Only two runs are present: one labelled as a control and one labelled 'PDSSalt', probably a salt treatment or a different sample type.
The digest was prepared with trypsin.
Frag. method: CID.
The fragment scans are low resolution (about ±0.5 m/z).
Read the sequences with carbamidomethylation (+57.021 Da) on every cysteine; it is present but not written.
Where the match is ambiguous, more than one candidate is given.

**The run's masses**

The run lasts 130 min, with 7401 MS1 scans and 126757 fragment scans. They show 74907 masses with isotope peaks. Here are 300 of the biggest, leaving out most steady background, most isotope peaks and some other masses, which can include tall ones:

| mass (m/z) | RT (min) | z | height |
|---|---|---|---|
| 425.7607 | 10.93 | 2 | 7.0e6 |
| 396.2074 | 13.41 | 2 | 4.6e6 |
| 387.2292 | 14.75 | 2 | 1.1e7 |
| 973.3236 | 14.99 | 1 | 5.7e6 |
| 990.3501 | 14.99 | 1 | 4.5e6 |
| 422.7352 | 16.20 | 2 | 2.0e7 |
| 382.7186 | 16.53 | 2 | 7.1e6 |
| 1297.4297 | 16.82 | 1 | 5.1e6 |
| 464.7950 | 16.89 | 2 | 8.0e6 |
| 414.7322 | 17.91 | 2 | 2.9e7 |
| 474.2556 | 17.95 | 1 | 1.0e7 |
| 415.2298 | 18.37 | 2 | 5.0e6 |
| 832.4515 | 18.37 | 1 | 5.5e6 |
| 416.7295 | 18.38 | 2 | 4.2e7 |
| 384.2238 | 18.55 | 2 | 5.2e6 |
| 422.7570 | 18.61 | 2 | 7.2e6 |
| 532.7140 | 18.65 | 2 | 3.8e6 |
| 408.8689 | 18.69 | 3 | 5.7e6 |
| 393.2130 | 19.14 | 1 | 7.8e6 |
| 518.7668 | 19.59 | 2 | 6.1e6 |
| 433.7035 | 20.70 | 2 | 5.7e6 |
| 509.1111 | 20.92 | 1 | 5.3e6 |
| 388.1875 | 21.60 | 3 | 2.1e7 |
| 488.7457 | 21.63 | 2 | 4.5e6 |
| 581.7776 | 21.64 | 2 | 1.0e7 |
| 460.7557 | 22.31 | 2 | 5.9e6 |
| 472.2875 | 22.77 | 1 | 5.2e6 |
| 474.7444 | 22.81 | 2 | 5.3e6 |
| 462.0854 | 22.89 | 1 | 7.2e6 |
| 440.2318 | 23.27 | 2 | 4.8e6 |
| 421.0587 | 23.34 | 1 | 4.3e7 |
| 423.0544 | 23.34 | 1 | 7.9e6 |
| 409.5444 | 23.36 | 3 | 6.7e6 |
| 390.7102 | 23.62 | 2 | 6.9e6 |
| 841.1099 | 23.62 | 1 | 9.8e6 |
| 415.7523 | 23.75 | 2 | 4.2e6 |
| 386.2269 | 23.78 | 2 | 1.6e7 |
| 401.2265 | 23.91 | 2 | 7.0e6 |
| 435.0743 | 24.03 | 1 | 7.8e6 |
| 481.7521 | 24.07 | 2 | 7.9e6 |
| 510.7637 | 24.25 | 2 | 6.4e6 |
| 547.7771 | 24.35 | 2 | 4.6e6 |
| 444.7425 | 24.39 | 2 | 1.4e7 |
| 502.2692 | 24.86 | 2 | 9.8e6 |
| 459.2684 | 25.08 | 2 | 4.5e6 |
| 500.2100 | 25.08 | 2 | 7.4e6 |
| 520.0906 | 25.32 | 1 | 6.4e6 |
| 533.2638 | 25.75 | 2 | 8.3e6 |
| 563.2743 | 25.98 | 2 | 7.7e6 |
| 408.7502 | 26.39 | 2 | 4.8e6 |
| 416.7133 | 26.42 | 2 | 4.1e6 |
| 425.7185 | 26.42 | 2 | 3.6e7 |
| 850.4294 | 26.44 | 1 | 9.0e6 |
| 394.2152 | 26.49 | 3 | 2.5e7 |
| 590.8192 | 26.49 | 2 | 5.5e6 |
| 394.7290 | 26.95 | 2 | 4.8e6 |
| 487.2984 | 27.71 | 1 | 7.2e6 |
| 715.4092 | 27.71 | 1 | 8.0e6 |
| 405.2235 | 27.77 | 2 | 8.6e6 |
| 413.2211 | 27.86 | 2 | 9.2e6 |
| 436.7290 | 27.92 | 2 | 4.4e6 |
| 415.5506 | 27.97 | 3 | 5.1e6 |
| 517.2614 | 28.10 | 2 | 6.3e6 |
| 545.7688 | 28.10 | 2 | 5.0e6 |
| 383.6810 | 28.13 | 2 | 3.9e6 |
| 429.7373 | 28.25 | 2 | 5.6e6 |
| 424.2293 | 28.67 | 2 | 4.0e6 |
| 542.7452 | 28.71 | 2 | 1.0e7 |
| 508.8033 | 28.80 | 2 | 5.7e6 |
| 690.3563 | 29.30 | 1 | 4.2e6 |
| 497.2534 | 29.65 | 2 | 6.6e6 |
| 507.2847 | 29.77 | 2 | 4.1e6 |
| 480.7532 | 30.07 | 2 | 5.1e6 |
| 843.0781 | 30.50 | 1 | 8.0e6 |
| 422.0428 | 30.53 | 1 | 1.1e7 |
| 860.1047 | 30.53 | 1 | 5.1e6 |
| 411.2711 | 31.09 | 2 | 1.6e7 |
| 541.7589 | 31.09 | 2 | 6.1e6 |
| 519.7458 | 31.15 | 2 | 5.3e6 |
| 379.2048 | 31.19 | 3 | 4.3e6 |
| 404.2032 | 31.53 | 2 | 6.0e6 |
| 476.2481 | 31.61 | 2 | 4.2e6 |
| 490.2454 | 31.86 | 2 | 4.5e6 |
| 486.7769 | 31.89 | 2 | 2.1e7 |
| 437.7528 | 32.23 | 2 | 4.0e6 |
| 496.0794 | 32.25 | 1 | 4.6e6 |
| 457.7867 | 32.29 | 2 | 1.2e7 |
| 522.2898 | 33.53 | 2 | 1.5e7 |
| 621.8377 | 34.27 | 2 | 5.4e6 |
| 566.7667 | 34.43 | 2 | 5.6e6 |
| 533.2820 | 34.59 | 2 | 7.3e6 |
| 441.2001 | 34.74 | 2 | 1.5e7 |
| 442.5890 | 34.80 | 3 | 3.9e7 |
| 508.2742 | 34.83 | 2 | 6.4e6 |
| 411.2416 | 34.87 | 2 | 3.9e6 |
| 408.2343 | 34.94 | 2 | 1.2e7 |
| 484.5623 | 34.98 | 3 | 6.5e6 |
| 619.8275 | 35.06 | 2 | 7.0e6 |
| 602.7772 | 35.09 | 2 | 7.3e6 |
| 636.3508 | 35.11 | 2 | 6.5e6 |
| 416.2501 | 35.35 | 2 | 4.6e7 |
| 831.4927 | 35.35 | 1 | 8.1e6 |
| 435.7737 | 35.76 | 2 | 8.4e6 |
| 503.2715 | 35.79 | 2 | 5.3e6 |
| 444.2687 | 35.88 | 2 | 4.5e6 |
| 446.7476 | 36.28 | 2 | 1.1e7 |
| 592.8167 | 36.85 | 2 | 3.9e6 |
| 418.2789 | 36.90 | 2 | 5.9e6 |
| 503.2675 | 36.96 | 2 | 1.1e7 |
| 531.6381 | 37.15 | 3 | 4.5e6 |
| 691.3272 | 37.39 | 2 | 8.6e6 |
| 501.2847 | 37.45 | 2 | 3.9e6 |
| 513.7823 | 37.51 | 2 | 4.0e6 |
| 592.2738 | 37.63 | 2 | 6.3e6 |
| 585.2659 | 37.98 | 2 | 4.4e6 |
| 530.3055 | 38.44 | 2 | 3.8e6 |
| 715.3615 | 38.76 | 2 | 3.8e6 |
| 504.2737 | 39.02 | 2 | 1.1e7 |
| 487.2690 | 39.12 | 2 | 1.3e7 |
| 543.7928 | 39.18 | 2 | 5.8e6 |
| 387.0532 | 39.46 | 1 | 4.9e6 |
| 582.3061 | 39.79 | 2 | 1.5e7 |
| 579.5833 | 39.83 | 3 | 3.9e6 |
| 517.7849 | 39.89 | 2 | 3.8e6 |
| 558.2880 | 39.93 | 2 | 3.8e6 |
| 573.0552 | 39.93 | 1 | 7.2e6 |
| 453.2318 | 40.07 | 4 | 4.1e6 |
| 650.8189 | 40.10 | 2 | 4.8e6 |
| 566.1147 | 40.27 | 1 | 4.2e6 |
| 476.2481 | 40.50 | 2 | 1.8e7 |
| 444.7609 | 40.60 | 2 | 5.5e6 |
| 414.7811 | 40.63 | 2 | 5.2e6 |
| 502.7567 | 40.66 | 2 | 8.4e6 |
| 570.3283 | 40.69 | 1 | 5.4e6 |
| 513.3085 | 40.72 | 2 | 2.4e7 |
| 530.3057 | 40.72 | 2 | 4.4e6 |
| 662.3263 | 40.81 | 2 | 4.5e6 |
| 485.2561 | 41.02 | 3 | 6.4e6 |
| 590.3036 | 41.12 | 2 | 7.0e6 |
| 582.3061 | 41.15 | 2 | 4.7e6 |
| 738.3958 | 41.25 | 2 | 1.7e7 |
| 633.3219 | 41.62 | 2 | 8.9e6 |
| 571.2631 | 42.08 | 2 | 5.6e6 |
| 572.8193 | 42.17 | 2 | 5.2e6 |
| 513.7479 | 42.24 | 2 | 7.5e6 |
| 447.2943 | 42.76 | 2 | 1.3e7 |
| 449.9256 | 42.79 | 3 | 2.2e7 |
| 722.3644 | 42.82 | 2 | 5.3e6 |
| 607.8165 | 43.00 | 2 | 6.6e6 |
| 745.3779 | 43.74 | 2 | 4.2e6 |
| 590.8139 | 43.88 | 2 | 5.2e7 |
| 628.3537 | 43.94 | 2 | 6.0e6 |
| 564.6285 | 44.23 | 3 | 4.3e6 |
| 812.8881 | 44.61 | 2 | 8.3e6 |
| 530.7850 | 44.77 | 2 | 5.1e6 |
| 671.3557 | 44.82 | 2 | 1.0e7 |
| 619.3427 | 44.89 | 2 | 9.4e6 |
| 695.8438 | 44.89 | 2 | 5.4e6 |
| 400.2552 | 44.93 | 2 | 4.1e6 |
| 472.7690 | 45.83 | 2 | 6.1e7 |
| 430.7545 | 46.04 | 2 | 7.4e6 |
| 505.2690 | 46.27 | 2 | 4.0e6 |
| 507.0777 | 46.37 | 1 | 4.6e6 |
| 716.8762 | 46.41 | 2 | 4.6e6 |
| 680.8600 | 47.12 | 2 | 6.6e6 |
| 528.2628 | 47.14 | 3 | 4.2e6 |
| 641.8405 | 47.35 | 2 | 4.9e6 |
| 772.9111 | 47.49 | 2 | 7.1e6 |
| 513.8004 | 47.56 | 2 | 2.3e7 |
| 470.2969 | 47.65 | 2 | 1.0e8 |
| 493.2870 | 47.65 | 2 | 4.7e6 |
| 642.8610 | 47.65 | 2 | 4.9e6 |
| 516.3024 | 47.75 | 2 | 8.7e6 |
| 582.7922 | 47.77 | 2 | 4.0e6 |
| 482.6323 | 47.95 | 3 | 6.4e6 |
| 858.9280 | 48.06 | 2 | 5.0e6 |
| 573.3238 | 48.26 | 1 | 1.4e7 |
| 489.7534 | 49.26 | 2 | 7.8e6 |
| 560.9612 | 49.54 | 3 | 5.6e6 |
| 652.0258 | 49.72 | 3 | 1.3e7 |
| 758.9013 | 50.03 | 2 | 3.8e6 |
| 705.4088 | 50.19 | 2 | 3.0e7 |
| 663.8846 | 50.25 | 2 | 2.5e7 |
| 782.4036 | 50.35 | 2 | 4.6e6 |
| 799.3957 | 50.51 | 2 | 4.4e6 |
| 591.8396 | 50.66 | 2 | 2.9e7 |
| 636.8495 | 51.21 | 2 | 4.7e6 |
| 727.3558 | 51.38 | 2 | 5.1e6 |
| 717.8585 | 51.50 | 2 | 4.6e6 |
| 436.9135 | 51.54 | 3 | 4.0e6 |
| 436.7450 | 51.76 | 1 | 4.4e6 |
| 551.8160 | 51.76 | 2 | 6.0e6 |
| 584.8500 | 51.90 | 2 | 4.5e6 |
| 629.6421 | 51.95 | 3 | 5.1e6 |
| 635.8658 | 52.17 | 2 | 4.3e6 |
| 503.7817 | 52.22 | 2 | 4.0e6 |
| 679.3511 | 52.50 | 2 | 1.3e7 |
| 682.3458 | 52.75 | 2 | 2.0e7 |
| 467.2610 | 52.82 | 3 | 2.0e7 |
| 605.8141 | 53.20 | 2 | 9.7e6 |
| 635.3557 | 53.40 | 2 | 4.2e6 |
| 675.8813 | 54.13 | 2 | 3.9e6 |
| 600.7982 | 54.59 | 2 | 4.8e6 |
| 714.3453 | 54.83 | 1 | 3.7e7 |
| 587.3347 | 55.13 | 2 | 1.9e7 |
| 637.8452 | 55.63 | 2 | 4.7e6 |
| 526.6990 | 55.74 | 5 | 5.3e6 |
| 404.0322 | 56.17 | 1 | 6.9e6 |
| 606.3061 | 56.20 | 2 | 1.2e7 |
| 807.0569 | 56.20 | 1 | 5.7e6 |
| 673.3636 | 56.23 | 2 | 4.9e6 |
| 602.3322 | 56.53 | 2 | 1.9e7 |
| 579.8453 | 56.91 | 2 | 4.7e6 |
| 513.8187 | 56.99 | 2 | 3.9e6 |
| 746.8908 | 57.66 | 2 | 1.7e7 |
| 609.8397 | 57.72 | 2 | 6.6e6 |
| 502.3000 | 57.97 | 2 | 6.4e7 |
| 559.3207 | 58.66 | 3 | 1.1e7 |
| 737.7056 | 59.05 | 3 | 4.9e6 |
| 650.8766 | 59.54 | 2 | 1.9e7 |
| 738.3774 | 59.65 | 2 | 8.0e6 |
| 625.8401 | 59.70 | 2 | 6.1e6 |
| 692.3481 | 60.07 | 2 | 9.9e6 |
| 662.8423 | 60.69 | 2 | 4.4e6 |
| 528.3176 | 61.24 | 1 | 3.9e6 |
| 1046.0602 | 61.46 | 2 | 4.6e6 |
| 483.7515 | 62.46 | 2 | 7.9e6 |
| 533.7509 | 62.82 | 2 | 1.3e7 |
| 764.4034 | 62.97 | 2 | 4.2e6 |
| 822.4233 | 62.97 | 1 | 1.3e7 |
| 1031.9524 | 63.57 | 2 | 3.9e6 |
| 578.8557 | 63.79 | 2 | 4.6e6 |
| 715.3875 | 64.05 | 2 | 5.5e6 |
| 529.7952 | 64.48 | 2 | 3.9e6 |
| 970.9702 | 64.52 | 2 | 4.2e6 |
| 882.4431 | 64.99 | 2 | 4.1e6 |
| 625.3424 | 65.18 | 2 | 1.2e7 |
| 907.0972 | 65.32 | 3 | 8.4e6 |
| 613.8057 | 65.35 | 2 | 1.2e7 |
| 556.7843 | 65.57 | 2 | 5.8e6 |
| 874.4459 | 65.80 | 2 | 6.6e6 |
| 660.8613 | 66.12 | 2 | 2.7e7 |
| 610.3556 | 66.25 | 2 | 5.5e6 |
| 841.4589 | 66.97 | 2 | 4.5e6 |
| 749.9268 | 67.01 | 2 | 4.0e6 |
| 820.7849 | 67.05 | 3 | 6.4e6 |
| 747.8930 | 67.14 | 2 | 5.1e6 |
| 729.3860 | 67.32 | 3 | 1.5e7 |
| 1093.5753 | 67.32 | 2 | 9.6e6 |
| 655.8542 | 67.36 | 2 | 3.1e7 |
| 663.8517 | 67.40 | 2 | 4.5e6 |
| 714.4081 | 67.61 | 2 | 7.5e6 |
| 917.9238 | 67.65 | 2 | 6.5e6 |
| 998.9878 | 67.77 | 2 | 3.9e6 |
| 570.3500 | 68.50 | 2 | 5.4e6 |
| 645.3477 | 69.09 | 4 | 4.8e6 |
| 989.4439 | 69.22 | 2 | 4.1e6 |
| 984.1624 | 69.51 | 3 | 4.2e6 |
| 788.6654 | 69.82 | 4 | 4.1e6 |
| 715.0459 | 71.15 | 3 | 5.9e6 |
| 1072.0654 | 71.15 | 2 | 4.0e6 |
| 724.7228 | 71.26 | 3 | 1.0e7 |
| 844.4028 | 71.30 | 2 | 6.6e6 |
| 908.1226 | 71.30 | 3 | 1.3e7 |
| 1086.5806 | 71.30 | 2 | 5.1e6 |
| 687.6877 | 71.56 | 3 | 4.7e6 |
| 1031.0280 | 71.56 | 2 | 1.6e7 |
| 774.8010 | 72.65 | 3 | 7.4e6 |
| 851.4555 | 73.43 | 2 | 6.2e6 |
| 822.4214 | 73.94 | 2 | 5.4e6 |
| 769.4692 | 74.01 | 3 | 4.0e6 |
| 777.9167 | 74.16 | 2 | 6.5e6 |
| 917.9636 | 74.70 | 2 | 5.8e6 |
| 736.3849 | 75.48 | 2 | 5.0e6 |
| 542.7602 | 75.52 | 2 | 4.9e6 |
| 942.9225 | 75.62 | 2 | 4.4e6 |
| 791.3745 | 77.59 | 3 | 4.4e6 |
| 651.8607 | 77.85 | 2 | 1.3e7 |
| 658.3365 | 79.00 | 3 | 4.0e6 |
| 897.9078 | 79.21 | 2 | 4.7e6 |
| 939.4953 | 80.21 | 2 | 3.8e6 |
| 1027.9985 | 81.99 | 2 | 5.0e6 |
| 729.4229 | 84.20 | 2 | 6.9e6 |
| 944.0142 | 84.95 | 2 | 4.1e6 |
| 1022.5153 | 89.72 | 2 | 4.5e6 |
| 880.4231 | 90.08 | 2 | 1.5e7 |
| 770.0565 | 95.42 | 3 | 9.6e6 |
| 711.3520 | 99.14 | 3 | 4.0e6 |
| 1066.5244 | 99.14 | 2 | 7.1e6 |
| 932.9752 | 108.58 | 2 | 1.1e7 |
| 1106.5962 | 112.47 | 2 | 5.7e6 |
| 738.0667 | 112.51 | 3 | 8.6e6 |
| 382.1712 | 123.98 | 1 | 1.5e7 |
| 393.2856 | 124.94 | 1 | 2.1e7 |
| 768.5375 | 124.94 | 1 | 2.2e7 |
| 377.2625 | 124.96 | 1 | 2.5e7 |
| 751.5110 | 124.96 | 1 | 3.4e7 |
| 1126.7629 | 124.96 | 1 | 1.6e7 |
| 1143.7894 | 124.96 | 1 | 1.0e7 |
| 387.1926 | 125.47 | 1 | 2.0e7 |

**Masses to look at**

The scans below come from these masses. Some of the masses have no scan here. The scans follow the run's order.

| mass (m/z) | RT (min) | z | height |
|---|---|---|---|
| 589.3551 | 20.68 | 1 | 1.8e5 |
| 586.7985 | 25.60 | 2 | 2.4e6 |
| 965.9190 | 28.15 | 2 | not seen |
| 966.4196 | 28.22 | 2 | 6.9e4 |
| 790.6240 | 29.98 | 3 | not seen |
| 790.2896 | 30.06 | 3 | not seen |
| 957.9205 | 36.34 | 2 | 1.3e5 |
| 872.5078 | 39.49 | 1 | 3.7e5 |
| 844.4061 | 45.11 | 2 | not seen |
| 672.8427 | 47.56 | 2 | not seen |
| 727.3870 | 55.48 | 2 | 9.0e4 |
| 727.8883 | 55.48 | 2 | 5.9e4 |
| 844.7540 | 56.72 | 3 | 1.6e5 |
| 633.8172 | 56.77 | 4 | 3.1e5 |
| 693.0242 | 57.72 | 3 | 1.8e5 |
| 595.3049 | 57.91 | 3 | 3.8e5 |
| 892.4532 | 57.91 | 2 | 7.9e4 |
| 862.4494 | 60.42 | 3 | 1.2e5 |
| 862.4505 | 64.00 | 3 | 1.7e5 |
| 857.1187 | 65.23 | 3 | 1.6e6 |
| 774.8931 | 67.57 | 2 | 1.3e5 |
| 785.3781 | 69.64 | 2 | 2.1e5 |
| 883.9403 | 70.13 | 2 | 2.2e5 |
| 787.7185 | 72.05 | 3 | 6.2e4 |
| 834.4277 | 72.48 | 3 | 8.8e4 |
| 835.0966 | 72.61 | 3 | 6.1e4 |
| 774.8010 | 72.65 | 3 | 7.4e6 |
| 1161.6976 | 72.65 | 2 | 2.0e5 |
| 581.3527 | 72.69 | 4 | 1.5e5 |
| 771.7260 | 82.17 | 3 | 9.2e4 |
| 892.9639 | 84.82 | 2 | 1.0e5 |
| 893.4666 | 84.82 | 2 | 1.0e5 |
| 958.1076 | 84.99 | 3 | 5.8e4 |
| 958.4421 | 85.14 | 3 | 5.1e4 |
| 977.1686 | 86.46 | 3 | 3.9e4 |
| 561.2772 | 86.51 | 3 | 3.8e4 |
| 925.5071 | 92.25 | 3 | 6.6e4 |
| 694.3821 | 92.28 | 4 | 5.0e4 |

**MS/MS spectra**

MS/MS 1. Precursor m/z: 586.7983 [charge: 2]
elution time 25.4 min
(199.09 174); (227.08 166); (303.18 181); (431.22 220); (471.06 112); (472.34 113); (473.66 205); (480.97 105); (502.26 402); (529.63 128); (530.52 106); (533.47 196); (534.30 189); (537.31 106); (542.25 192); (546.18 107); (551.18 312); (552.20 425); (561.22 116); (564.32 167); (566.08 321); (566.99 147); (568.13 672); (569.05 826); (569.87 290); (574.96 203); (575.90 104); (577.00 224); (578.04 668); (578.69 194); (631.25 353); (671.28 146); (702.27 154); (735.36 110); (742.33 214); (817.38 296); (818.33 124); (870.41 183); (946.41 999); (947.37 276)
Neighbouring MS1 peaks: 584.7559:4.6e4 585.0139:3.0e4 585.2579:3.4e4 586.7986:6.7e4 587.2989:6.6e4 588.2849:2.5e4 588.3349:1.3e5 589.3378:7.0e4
Assigned peaks: a2 (199.09), b2 (227.08), y2 (303.18), y3 (431.22), y8 2+ (473.66), y4 (502.26), b5 (542.25), precursor-H2O 2+ (578.04), y5 (631.25), b6 (671.28), y6 (702.27), b7 (742.33), y7 (817.38), y7 13C (818.33), b8 (870.41), y8 (946.41), y8 13C (947.37)
Putative peptide: LIEDAEAQQR [0.99]

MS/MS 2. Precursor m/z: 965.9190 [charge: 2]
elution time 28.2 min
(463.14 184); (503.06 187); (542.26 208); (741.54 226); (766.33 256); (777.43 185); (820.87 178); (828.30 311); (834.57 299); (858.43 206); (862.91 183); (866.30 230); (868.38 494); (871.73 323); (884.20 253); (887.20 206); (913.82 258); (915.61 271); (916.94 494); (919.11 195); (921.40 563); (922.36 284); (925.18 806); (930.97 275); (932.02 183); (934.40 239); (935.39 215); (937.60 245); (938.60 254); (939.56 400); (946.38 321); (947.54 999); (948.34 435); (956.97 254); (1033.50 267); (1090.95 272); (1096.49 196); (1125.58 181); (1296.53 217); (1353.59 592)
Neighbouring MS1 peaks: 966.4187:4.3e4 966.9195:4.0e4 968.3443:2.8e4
Assigned peaks: y17 2+ (741.54), y7 (777.43), y19 2+ (828.30), y8 (834.57), y20 2+ (871.73), y21 2+ (915.61), y9 (921.40), y9 13C (922.36), precursor-H2O 2+ (956.97), y11 (1125.58), y14 (1296.53), y15 (1353.59)
Putative peptide: TSSSSGAGGGGGFSGGGNNM[+15.9949]LR [0.99]

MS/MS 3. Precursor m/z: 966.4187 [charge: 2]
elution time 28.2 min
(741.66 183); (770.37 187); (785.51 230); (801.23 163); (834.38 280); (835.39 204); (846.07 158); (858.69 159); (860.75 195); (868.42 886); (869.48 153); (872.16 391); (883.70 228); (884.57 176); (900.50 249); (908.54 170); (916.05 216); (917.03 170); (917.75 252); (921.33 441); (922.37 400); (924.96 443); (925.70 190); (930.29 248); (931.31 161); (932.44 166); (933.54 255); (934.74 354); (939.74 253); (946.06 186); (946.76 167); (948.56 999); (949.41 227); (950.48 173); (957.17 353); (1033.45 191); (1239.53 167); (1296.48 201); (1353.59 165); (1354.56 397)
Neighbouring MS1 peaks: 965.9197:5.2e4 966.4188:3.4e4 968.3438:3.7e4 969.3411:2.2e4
Assigned peaks: y8 (834.38), y20 2+ (872.16), y9 (921.33), precursor-H2O 2+ (957.17), y13 (1239.53), y14 (1296.48), y15 (1353.59)
Putative peptide: TSSSSGAGGGGGFSGGGNNM[+15.9949]LR isolated at M+1 [0.90]

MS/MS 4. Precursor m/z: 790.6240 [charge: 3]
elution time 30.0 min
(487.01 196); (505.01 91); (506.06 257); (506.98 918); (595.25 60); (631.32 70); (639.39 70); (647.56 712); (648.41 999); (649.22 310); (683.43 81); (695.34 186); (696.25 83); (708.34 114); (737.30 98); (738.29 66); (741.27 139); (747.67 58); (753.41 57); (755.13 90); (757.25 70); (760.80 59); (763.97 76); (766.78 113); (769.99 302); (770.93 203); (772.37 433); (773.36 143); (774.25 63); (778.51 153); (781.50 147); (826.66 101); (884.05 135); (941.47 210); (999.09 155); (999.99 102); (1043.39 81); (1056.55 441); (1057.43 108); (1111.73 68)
Assigned peaks: y19 3+ (747.67), b14 2+ (753.41), y20 3+ (766.78), y13 2+ (769.99), y14 2+ (826.66), y15 2+ (884.05), y16 2+ (941.47), y17 2+ (999.09), b10-H2O (1043.39), y18 2+ (1056.55)
Putative peptide: AGEDDDDLDDEEADDEDKDDK isolated at M+1 [0.90]

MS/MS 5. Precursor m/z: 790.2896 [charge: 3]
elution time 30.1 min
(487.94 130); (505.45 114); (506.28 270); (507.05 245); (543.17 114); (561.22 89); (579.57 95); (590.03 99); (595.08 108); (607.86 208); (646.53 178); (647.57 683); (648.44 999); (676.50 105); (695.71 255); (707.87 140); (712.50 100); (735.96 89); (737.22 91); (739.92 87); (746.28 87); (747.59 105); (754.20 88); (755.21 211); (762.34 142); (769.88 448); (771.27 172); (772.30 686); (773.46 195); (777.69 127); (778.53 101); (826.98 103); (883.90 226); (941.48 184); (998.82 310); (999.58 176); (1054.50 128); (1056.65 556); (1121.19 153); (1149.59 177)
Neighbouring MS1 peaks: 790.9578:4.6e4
Assigned peaks: y4 (505.45), b13 2+ (695.71), y12 2+ (712.50), y13 2+ (769.88), y15 2+ (883.90), y16 2+ (941.48), y17 2+ (998.82), b19 2+ (1054.50), y18 2+ (1056.65), y19 2+ (1121.19), y20 2+ (1149.59)
Putative peptide: AGEDDDDLDDEEADDEDKDDK [0.99]

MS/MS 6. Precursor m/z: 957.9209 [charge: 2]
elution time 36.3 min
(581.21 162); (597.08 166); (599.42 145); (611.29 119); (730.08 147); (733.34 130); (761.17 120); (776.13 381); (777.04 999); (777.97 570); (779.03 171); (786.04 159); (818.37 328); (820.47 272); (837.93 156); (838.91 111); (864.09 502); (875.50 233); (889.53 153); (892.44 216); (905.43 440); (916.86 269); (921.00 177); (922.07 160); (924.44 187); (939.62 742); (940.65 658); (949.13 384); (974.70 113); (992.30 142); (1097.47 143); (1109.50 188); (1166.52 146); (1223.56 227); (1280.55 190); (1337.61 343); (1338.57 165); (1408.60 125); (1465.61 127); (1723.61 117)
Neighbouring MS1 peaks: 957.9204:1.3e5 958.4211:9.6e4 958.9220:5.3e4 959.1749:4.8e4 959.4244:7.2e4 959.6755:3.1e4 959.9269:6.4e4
Relative to scan 2, the neutral mass is about 16.00 Da lighter. Moved by the same mass: that scan's y8 to 818.37, y9 to 905.43, y11 to 1109.50, y14 to 1280.55, y15 to 1337.61.
Assigned peaks: y17 2+ (733.34), y18 2+ (777.04), y8 (818.37), y19 2+ (820.47), y20 2+ (864.09), y9 (905.43), precursor-H2O 2+ (949.13), b14 (1097.47), y11 (1109.50), y12 (1166.52), y13 (1223.56), y14 (1280.55), y15 (1337.61), y15 13C (1338.57), y16 (1408.60), y17 (1465.61), b21-NH3 (1723.61)
Putative peptide: TSSSSGAGGGGGFSGGGNNMLR [0.99]

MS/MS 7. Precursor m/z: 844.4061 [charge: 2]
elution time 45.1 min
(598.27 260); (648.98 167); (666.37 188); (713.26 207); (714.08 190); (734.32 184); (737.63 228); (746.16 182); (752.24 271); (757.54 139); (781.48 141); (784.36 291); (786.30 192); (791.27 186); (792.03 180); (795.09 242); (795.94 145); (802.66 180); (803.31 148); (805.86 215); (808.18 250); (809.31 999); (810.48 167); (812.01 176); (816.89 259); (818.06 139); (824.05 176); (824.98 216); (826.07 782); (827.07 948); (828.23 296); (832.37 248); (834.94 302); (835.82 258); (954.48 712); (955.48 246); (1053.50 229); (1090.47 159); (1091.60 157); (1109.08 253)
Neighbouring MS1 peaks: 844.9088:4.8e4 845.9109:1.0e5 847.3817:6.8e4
Assigned peaks: y4 (598.27), y11 2+ (648.98), y5 (713.26), b6 (734.32), y6 (784.36), b7 (791.27), precursor-H2O 2+ (834.94), y8 (954.48), y8 13C (955.48), y9 (1053.50), b10 (1090.47)
Putative peptide: VYEDQVGLADWHQK [0.99]

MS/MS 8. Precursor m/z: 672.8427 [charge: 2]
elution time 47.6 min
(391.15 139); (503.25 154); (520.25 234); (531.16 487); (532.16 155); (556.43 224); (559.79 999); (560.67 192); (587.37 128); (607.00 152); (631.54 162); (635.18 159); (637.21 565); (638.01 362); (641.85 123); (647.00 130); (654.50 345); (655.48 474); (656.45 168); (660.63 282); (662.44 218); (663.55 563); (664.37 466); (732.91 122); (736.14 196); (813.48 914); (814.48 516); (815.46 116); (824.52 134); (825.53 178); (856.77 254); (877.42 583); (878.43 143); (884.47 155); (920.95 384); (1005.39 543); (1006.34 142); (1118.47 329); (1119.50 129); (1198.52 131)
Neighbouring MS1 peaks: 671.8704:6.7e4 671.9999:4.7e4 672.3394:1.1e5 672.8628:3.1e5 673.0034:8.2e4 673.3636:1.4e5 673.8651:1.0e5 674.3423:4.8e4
Assigned peaks: a5 or y4-NH3 (503.25), y4 (520.25), b5 (531.16), b5 13C (532.16), y11 2+ (637.21), precursor-H2O 2+ (663.55), y7 (813.48), y7 13C (814.48), b8 (824.52), y8 (884.47)
Putative peptide: AMEQAPPVTFPR isolated at M+1 [0.40]

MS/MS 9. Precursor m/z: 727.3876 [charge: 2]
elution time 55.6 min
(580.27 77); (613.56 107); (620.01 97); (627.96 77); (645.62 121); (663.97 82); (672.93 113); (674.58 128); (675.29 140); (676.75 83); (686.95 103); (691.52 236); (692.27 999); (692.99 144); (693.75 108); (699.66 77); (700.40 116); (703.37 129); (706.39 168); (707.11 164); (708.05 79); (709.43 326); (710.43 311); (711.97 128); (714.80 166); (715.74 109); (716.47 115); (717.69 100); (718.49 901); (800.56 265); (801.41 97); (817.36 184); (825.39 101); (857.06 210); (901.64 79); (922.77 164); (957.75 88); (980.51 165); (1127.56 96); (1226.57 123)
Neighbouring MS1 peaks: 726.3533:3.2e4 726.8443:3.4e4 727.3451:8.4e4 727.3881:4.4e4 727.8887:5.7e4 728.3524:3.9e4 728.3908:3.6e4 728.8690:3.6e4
Assigned peaks: precursor-H2O 2+ (718.49), y8 (817.36), y9 (980.51), y10 (1127.56), y11 (1226.57)
Putative peptide: QVVFYGEQSVLGK [0.80]

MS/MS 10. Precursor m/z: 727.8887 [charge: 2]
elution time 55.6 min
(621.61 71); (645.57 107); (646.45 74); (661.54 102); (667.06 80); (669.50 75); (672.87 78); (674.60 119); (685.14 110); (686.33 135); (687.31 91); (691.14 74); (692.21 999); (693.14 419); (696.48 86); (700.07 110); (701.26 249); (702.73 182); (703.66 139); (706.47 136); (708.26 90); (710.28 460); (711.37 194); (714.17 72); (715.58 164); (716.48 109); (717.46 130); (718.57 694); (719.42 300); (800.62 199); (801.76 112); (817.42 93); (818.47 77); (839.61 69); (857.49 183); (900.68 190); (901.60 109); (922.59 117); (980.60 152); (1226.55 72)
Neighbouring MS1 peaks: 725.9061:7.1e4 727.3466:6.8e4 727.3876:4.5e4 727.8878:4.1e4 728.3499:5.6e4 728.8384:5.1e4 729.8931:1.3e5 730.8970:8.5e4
Assigned peaks: precursor-H2O 2+ (718.57), y8 (817.42), y9 (980.60), y11 (1226.55)
Putative peptide: QVVFYGEQSVLGK isolated at M+1 [0.50]

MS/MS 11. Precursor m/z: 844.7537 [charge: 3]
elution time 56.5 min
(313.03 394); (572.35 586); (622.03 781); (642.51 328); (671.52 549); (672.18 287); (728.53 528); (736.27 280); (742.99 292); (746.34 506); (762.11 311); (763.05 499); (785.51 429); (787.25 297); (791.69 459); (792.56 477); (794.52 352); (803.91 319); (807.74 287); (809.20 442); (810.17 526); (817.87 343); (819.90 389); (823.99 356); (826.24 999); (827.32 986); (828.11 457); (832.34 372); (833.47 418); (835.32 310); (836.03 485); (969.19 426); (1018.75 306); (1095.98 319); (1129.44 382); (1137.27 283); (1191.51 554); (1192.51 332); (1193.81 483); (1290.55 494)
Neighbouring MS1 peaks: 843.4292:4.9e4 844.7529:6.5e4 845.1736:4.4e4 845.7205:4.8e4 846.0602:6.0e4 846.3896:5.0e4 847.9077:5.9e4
Assigned peaks: b11 2+ (572.35), b12 2+ (622.03), b13 2+ (671.52), y6-H2O (672.18), b14 2+ (728.53), b15 2+ (785.51), y17 2+ (969.19), y18 2+ (1018.75), b21 2+ (1137.27), y10 (1191.51), y10 13C (1192.51), b22 2+ (1193.81), y11 (1290.55)
Putative peptide: GVLNIVHGTHDVVNNICDDEAIK [0.90]

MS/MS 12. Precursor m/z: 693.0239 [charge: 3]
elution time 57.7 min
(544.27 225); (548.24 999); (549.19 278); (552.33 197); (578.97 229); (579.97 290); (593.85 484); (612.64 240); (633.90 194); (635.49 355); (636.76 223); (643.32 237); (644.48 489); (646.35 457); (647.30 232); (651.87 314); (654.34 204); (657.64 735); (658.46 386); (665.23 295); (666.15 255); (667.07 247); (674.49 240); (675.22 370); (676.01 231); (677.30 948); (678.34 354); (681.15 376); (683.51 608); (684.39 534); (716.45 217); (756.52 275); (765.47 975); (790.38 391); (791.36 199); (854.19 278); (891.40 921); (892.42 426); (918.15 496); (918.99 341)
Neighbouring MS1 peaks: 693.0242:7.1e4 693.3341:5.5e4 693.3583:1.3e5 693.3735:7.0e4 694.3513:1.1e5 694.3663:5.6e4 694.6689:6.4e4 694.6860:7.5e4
Assigned peaks: b9 2+ (544.27), y4 (548.24), y4 13C (549.19), b10 2+ (593.85), b11 2+ (644.48), b5 (646.35), b5 13C (647.30), y5 (677.30), y5 13C (678.34), y12 2+ (716.45), b13-H2O 2+ (756.52), b13 2+ (765.47), y6 (790.38), y6 13C (791.36), y14 2+ (854.19), y7 (891.40), y7 13C (892.42), y15 2+ (918.15)
Putative peptide: LEQFKPSEQVTLEPFER [0.99]

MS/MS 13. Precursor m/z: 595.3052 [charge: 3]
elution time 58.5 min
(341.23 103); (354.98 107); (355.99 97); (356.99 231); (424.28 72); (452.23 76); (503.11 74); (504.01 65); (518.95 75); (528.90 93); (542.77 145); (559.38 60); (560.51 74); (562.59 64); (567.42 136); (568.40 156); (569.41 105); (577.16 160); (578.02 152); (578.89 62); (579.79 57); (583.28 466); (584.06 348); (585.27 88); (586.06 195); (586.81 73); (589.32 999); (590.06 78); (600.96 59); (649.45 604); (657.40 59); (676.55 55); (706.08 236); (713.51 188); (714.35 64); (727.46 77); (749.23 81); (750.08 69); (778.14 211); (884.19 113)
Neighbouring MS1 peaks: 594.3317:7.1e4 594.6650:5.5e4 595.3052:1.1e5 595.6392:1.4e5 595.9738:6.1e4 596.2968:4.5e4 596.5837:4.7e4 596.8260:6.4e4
Assigned peaks: y3 (341.23), b9-H2O 2+ (542.77), y5 (567.42), precursor-H2O 3+ (589.32), y10 2+ (649.45), y11 2+ (706.08), b12-H2O 2+ (713.51), y12 2+ (749.23), y13 2+ (778.14)
Putative peptide: QTGSIYEHWDILPPK [0.99]

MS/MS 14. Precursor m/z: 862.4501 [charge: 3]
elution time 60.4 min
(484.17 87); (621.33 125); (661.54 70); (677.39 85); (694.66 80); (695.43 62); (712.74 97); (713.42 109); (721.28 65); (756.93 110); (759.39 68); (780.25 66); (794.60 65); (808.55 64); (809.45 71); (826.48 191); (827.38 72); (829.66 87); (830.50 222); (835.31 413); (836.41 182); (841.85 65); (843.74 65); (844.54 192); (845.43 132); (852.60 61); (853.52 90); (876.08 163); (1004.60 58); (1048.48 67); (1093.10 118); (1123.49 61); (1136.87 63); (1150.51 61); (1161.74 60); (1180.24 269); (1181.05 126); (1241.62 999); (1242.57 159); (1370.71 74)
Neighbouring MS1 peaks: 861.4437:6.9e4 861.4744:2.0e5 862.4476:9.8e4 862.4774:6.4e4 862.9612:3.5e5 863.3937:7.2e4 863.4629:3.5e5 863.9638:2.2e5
Assigned peaks: b14 2+ (712.74), y6-NH3 (721.28), b16 2+ (826.48), y7 (835.31), y7 13C (836.41), b17 2+ (876.08), y9 (1048.48), y20 2+ (1093.10), y21 2+ (1136.87), y10 (1161.74), y22 2+ (1180.24)
Putative peptide: IISSPLTM[+15.9949]ASHGNVLNVPAYETVR [0.45] / IISSPLTM[+15.9949]ASHGNVINVPAYETVR [0.45]

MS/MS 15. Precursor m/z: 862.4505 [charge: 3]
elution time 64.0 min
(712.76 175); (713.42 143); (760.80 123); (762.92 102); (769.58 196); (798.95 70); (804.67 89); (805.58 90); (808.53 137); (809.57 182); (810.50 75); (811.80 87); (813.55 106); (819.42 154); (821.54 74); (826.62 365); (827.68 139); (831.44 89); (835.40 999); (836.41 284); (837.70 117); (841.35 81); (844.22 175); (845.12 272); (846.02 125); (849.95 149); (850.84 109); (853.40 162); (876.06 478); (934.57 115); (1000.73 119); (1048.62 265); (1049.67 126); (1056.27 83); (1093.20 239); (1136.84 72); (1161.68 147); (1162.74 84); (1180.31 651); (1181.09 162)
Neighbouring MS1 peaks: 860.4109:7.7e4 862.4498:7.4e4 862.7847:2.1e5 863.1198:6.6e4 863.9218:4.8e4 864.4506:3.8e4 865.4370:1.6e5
Assigned peaks: b15 2+ (769.58), b16 2+ (826.62), y7 (835.40), y7 13C (836.41), b17 2+ (876.06), y8 (934.57), y9 (1048.62), y9 13C (1049.67), y20 2+ (1093.20), y21 2+ (1136.84), y10 (1161.68), y10 13C (1162.74), y22 2+ (1180.31)
Putative peptide: IISSPLTM[+15.9949]ASHGNVLNVPAYETVR [0.45] / IISSPLTM[+15.9949]ASHGNVINVPAYETVR [0.45]

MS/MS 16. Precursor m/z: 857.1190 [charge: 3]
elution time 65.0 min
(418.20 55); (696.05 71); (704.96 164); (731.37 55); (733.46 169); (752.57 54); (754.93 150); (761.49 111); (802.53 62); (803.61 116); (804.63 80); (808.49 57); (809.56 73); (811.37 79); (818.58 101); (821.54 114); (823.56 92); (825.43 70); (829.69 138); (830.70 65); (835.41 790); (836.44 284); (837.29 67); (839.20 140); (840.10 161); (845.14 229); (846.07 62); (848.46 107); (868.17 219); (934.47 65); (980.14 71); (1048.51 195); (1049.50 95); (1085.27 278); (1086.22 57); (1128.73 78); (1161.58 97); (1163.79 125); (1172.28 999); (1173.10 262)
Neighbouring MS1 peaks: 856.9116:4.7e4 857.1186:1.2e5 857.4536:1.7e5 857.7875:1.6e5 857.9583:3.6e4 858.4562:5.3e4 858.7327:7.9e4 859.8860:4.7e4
Assigned peaks: y7 2+ (418.20), b14-H2O 2+ (696.05), b14 2+ (704.96), b15 2+ (761.49), b16-H2O 2+ (809.56), b16 2+ (818.58), b8-H2O (825.43), y7 (835.41), y7 13C (836.44), b17 2+ (868.17), y8 (934.47), y18 2+ (980.14), y9 (1048.51), y9 13C (1049.50), y20 2+ (1085.27), y21 2+ (1128.73), y10 (1161.58), y22 2+ (1172.28)
Putative peptide: IISSPLTMASHGNVLNVPAYETVR [0.45] / IISSPLTMASHGNVINVPAYETVR [0.45]

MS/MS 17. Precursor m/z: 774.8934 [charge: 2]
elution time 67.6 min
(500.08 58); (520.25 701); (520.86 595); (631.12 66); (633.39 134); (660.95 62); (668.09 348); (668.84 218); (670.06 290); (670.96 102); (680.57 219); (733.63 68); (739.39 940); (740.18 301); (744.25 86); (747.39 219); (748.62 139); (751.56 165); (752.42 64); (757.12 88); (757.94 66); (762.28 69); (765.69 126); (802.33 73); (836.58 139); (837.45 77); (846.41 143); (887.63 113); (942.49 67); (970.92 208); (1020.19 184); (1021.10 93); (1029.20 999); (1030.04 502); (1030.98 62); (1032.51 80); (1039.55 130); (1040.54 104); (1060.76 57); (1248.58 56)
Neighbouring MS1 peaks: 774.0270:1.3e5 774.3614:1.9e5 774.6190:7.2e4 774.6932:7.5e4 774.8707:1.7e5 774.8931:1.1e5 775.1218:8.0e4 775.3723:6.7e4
Assigned peaks: b5-NH3 (500.08), y5 (633.39), y6 (747.39), precursor-H2O 2+ (765.69), b7 (802.33), y7 (846.41), y8 (1032.51), y10 (1248.58)
Putative peptide: NSVDTWVNPTLFR [0.90]

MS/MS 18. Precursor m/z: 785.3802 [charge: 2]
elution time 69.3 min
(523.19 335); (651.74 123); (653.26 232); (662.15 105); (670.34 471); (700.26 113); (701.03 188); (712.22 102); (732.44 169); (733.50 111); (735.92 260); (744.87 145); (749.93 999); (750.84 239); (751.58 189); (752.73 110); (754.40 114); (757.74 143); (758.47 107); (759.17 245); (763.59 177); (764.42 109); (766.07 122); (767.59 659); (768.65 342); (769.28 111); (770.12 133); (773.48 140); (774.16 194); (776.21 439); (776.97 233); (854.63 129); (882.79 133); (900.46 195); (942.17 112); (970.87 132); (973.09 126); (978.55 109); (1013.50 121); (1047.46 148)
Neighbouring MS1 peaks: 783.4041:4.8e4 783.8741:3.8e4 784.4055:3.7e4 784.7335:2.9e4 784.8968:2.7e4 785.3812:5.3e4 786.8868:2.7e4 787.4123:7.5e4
Assigned peaks: y5 (523.19), y6 (670.34), y14 2+ (735.92), b8-H2O (769.28), precursor-H2O 2+ (776.21), b9 (900.46), b10 (1047.46)
Putative peptide: VALDSDDALFGGFSR [0.90]

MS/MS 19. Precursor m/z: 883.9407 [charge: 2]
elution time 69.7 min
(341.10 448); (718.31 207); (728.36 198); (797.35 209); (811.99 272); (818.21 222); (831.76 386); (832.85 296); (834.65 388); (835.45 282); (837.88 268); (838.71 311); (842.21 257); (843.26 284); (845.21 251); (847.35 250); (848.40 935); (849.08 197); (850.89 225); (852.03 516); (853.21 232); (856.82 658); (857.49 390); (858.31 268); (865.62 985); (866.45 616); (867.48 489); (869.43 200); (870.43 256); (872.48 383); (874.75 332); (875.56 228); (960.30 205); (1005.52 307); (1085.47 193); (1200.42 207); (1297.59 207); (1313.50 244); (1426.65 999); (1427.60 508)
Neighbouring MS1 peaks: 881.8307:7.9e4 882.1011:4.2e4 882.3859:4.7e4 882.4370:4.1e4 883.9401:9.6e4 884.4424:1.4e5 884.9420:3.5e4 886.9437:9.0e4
Assigned peaks: y3 (341.10), precursor-H2O 2+ (874.75), y8 (1005.52), b9 (1085.47), b10 (1200.42), y10 (1297.59), b11 (1313.50), b12 (1426.65), b12 13C (1427.60)
Putative peptide: [-17.0265]-QTGSIYEHWDILPPK [0.90]

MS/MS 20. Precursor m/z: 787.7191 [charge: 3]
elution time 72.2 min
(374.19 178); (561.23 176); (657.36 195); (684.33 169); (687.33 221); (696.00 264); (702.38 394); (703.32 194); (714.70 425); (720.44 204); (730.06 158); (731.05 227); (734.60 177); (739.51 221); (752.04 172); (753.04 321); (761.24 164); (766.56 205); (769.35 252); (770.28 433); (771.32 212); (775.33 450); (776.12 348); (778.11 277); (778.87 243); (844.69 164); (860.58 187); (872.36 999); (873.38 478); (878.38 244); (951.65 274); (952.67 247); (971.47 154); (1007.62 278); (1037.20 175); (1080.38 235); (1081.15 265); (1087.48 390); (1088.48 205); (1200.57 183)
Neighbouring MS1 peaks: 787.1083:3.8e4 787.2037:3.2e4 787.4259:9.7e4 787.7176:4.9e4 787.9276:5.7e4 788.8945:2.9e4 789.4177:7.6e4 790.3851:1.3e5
Assigned peaks: b13 2+ (696.00), b14 2+ (739.51), y6 (770.28), y6 13C (771.32), b16 2+ (860.58), b18 2+ (1007.62), y10 (1200.57)
Putative peptide: NDSIRPFESGGETSLEFFSLK isolated at M+1 [0.70] / VTLPSEEKMMEDVTAYYAKR [0.05]

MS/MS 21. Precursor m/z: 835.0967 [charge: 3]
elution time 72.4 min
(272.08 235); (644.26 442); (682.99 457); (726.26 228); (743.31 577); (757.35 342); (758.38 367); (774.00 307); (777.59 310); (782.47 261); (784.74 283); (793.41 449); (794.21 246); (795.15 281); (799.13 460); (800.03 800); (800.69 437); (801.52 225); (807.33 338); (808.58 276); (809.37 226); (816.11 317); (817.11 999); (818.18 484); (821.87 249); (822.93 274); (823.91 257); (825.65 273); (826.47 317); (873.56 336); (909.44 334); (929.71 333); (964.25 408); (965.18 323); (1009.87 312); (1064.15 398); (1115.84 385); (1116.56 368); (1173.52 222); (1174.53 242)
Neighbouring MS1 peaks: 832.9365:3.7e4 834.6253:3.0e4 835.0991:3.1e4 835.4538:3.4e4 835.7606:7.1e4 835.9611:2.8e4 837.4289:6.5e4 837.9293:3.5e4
Assigned peaks: y2 (272.08), y5 (644.26), y12-H2O 2+ or y12-NH3 2+ (726.26), y6 (757.35), y13 2+ (799.13), b16 2+ (929.71), y16 2+ (964.25), b17 2+ (1009.87), b19 2+ (1115.84)
Putative peptide: YLVAQGCIKPLCDLLICPDPR isolated at M+2 [0.55] / YLVAQ[+0.9840]GCIKPLCDLLICPDPR isolated at M+1 [0.05]

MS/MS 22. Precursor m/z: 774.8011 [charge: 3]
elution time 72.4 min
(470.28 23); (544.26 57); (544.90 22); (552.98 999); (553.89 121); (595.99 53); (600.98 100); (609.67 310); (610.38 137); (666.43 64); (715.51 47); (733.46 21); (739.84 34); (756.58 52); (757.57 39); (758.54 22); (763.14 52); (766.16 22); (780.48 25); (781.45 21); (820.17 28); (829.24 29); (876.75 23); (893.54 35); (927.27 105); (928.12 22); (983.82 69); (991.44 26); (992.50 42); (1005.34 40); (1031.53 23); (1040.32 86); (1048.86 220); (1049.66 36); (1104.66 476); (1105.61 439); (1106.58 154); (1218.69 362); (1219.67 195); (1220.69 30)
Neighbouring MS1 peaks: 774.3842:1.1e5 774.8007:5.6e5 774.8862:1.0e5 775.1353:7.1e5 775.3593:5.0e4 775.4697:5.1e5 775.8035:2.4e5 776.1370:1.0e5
Assigned peaks: y10 2+ or b12 2+ (552.98), b13-H2O 2+ or y11-NH3 2+ (600.98), y11 2+ or b13 2+ (609.67), b15 2+ (715.51), y7 (780.48), y17 2+ (876.75), y8 (893.54), y18 2+ or b19 2+ (927.27), b21 2+ (1040.32), y21 2+ (1048.86), y10 (1104.66), b13 (1218.69), b13 13C (1219.67)
Putative peptide: LLSGVTIAHGGVIPNINPVLLPK [0.85] / LLHGVTIASGGVLPNINPVLLPK [0.15]

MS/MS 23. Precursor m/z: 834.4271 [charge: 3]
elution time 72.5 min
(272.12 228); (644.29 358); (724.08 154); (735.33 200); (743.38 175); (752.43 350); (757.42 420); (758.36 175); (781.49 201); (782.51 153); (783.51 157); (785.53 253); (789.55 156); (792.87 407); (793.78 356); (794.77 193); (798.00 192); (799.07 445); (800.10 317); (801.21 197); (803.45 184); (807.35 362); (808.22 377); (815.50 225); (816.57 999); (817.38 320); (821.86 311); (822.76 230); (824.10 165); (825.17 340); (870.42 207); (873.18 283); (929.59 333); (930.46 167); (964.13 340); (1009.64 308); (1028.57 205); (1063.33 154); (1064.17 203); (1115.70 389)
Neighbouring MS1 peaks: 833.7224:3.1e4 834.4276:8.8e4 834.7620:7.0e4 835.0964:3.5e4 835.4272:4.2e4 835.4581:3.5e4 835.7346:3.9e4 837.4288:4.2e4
Assigned peaks: y2 (272.12), y5 (644.29), y12 2+ (735.33), y6 (757.42), y6 13C (758.36), y13 2+ (799.07), b14 2+ (816.57), y7 (870.42), b15 2+ (873.18), b16 2+ (929.59), y16 2+ (964.13), b17 2+ (1009.64), y18 2+ (1063.33), b19 2+ (1115.70)
Putative peptide: YLVAQGCIKPLCDLLICPDPR [0.90]

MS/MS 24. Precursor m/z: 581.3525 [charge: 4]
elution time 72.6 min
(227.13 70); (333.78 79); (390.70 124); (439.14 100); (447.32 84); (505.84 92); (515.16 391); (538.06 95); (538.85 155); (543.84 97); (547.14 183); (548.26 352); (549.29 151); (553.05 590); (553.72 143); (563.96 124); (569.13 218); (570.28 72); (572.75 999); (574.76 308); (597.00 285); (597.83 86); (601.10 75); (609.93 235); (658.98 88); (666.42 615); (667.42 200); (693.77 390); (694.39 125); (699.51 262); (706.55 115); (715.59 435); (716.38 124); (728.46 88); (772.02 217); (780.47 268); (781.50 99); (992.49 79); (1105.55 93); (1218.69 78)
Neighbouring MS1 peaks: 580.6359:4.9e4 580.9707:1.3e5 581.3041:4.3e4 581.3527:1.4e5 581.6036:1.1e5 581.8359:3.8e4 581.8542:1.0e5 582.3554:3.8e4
Assigned peaks: y6 2+ (333.78), y7 2+ (390.70), b12 2+ (553.72), y5 (569.13), y5 13C (570.28), y6 (666.42), y6 13C (667.42), y21 3+ (699.51), b15-H2O 2+ or a7 (706.55), b15 2+ (715.59), b16 2+ (772.02), y7 (780.47), y7 13C (781.50), b12 (1105.55), b13 (1218.69)
Putative peptide: LLHGVTIASGGVLPNINPVLLPK [0.55] / LLSGVTIAHGGVIPNINPVLLPK [0.35]

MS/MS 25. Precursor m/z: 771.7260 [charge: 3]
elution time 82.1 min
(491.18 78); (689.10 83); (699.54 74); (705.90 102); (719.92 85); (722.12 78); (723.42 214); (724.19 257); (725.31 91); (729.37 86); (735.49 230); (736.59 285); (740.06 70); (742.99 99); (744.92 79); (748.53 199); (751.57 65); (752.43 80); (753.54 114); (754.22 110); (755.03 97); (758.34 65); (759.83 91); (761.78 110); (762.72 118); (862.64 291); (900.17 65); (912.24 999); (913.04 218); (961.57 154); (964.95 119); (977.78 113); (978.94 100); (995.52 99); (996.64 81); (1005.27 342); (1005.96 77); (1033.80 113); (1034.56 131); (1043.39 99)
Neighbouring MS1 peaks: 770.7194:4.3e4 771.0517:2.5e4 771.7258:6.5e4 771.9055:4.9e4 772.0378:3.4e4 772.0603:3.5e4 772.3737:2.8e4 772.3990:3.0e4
Assigned peaks: b5 (491.18), y13 2+ (748.53), y15 2+ (862.64), y16 2+ (912.24), y17 2+ (961.57), b18 2+ (964.95), y18 2+ (1005.27)
Putative peptide: GSCSVVDLYELVQHAGNVLPR [0.90]

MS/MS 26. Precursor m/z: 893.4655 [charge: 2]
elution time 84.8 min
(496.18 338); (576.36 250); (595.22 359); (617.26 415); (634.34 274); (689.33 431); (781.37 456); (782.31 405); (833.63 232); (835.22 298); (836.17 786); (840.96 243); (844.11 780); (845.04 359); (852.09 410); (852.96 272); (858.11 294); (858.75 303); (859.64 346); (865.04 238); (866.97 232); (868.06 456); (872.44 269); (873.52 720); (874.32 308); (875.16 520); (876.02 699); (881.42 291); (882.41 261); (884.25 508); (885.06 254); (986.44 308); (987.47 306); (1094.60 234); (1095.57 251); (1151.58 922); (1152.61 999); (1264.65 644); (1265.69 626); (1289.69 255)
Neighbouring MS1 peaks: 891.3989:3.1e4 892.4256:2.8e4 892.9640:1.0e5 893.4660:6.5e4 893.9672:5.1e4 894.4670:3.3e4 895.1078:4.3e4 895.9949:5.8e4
Assigned peaks: y4 (496.18), y10 2+ (576.36), y5 (595.22), b6-NH3 (617.26), b6 (634.34), y6 (781.37), y15-H2O 2+ (833.63), precursor-H2O 2+ (884.25), y9 (1094.60), y10 (1151.58), y11 (1264.65), y11 13C (1265.69), b12 (1289.69)
Putative peptide: TGNTFLGSLLWVDYAK isolated at M+1 [0.90]

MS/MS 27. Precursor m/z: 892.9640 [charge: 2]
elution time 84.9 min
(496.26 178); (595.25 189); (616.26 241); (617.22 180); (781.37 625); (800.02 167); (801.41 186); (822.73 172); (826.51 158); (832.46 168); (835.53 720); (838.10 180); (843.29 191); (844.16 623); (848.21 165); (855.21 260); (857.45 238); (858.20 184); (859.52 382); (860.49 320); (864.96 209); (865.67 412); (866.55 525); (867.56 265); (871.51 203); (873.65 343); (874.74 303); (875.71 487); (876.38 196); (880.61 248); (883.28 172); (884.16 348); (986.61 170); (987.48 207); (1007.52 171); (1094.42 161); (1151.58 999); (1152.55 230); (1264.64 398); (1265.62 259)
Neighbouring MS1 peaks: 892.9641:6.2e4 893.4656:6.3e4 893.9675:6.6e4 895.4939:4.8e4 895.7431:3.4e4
Assigned peaks: y4 (496.26), y5 (595.25), b6-H2O (616.26), y6 (781.37), y7-H2O (876.38), precursor-H2O 2+ (884.16), b10-H2O (986.61), b10-NH3 (987.48), y8 (1007.52), y9 (1094.42), y10 (1151.58), y10 13C (1152.55), y11 (1264.64), y11 13C (1265.62)
Putative peptide: TGNTFLGSLLWVDYAK [0.90]

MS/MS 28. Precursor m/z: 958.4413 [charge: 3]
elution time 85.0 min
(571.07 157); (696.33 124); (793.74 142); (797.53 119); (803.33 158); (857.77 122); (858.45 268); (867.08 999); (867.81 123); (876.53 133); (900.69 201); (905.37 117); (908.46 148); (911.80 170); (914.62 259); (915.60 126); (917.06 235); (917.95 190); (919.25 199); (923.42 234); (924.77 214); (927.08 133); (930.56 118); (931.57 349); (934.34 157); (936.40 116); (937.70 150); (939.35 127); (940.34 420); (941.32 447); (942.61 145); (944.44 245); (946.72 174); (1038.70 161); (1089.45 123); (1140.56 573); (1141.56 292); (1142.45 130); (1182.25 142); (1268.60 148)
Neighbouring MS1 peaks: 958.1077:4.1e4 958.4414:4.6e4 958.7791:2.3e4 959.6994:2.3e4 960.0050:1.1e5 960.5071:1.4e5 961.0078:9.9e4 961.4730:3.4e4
Assigned peaks: y10 2+ (571.07), y6 (696.33), y7 (797.53), b13 2+ (803.33), b14 2+ (867.08), y8 (944.44), b17 2+ (1038.70), b18 2+ (1089.45), y10 (1140.56), y10 13C (1141.56), b20 2+ (1182.25), y11 (1268.60)
Putative peptide: DRFPFSEFFSDTQQPVFTGESFEK isolated at M+1 [0.90]

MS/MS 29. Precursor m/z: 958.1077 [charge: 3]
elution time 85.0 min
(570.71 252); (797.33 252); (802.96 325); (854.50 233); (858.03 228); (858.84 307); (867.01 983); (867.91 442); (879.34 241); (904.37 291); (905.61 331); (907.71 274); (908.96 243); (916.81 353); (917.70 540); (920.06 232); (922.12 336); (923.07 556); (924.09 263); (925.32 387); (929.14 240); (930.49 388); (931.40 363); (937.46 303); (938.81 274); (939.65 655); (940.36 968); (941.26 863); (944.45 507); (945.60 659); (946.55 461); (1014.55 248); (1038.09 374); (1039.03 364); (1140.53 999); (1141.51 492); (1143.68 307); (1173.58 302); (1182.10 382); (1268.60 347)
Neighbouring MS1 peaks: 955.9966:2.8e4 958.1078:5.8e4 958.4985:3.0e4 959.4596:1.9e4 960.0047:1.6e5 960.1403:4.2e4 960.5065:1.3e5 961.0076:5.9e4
Assigned peaks: y10 2+ (570.71), y7 (797.33), b13 2+ (802.96), b14-H2O 2+ (858.03), b14 2+ (867.01), b7 (879.34), y23 3+ (920.06), y8 (944.45), y10 (1140.53), y10 13C (1141.51), b9 (1173.58), b20 2+ (1182.10), y11 (1268.60)
Putative peptide: DRFPFSEFFSDTQQPVFTGESFEK [0.90]

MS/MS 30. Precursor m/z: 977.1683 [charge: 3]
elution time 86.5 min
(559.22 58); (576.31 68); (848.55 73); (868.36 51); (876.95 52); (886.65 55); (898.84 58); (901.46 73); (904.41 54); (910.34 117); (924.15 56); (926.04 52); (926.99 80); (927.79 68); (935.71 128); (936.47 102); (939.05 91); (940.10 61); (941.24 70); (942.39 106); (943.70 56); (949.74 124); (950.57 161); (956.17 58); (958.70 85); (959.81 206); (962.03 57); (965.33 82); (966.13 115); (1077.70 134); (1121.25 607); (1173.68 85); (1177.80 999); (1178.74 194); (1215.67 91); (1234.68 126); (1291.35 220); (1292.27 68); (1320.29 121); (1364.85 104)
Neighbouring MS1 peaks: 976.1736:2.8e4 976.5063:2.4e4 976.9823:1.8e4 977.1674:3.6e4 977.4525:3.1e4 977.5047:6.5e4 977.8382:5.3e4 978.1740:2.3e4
Assigned peaks: b5-NH3 (559.22), b5 (576.31), y15 2+ (848.55), b16 2+ (886.65), y24 3+ (910.34), y19 2+ (1077.70), y20 2+ (1121.25), b21 2+ (1173.68), y21 2+ (1177.80), y23 2+ (1291.35), y24 2+ or y12-H2O (1364.85)
Putative peptide: SNFNILSDDEVELAHSGQYLLNLPIK [0.90]

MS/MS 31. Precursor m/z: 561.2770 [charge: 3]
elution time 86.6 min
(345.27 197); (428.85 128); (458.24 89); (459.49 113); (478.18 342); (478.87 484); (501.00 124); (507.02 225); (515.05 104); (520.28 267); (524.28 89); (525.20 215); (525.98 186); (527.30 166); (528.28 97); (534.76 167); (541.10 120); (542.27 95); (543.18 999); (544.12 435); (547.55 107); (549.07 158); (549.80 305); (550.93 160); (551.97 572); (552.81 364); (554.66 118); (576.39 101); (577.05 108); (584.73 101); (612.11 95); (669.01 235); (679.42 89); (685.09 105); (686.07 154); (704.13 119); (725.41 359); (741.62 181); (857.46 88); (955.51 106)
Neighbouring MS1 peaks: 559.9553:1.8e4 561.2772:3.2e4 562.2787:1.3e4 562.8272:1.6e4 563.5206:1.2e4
Assigned peaks: y3 (345.27), y4 (458.24), b11 2+ (669.01), b12 2+ (725.41)
Putative peptide: EEALELYEDMILGR isolated at M+1 [0.70]

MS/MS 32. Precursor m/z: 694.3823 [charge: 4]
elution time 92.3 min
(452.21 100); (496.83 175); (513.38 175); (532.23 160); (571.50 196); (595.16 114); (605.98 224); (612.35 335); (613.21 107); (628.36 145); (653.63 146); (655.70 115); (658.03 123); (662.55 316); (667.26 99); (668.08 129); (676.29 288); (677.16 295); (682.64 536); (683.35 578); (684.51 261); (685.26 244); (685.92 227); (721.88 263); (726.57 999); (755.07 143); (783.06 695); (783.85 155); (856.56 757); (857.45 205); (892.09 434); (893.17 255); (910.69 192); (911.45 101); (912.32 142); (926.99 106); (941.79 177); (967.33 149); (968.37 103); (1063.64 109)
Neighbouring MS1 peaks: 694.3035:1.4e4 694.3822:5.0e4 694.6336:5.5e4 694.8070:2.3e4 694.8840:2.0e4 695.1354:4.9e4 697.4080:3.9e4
Assigned peaks: y4-H2O (452.21), b5 (513.38), y15 3+ (571.50), y16 3+ or b6-NH3 (595.16), b6 (612.35), b6 13C (613.21), b13-H2O 2+ (653.63), b13 2+ (662.55), b7 (683.35), b7 13C (684.51), y13 2+ (726.57), y21 3+ (755.07), y14 2+ (783.06), y15 2+ (856.56), y16 2+ (892.09), y17 2+ (941.79), b11 (1063.64)
Putative peptide: ALQEAVAPIVAFLSSPQLVQELHADK [0.90]

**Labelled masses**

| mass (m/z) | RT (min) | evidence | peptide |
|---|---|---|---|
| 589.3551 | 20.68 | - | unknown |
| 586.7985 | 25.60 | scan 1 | LIEDAEAQQR |
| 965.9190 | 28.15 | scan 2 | TSSSSGAGGGGGFSGGGNNM[+15.9949]LR |
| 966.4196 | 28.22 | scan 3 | TSSSSGAGGGGGFSGGGNNM[+15.9949]LR isolated at M+1 |
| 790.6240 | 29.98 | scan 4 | AGEDDDDLDDEEADDEDKDDK isolated at M+1 |
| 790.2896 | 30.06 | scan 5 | AGEDDDDLDDEEADDEDKDDK |
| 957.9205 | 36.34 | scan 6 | TSSSSGAGGGGGFSGGGNNMLR |
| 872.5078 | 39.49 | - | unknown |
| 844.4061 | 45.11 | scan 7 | VYEDQVGLADWHQK |
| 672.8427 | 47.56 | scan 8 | AMEQAPPVTFPR isolated at M+1 (only a guess) |
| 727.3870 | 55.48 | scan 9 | QVVFYGEQSVLGK (uncertain) |
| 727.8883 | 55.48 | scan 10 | QVVFYGEQSVLGK isolated at M+1 (uncertain) |
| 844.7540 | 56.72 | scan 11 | GVLNIVHGTHDVVNNICDDEAIK |
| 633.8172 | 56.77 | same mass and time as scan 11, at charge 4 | GVLNIVHGTHDVVNNICDDEAIK |
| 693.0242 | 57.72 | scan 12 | LEQFKPSEQVTLEPFER |
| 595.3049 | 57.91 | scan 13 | QTGSIYEHWDILPPK |
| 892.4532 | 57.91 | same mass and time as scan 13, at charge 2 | QTGSIYEHWDILPPK |
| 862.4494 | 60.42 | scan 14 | IISSPLTM[+15.9949]ASHGNVLNVPAYETVR (I or L uncertain) |
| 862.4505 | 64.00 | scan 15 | IISSPLTM[+15.9949]ASHGNVLNVPAYETVR (I or L uncertain) |
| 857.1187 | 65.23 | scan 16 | IISSPLTMASHGNVLNVPAYETVR (I or L uncertain) |
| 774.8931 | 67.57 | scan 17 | NSVDTWVNPTLFR |
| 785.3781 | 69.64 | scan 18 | VALDSDDALFGGFSR |
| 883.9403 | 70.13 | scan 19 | [-17.0265]-QTGSIYEHWDILPPK |
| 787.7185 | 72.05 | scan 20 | NDSIRPFESGGETSLEFFSLK isolated at M+1 (uncertain) |
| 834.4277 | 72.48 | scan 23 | YLVAQGCIKPLCDLLICPDPR |
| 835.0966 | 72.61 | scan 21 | YLVAQGCIKPLCDLLICPDPR isolated at M+2 (uncertain) |
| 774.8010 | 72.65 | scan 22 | LLSGVTIAHGGVIPNINPVLLPK |
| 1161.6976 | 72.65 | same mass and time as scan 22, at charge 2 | LLSGVTIAHGGVIPNINPVLLPK |
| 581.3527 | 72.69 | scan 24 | LLHGVTIASGGVLPNINPVLLPK (uncertain) |
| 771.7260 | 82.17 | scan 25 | GSCSVVDLYELVQHAGNVLPR |
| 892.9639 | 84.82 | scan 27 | TGNTFLGSLLWVDYAK |
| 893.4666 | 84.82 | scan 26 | TGNTFLGSLLWVDYAK isolated at M+1 |
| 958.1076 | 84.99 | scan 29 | DRFPFSEFFSDTQQPVFTGESFEK |
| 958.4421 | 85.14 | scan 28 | DRFPFSEFFSDTQQPVFTGESFEK isolated at M+1 |
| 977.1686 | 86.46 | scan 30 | SNFNILSDDEVELAHSGQYLLNLPIK |
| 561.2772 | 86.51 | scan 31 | EEALELYEDMILGR isolated at M+1 (uncertain) |
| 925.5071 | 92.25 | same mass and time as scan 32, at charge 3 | ALQEAVAPIVAFLSSPQLVQELHADK |
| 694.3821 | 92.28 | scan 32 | ALQEAVAPIVAFLSSPQLVQELHADK |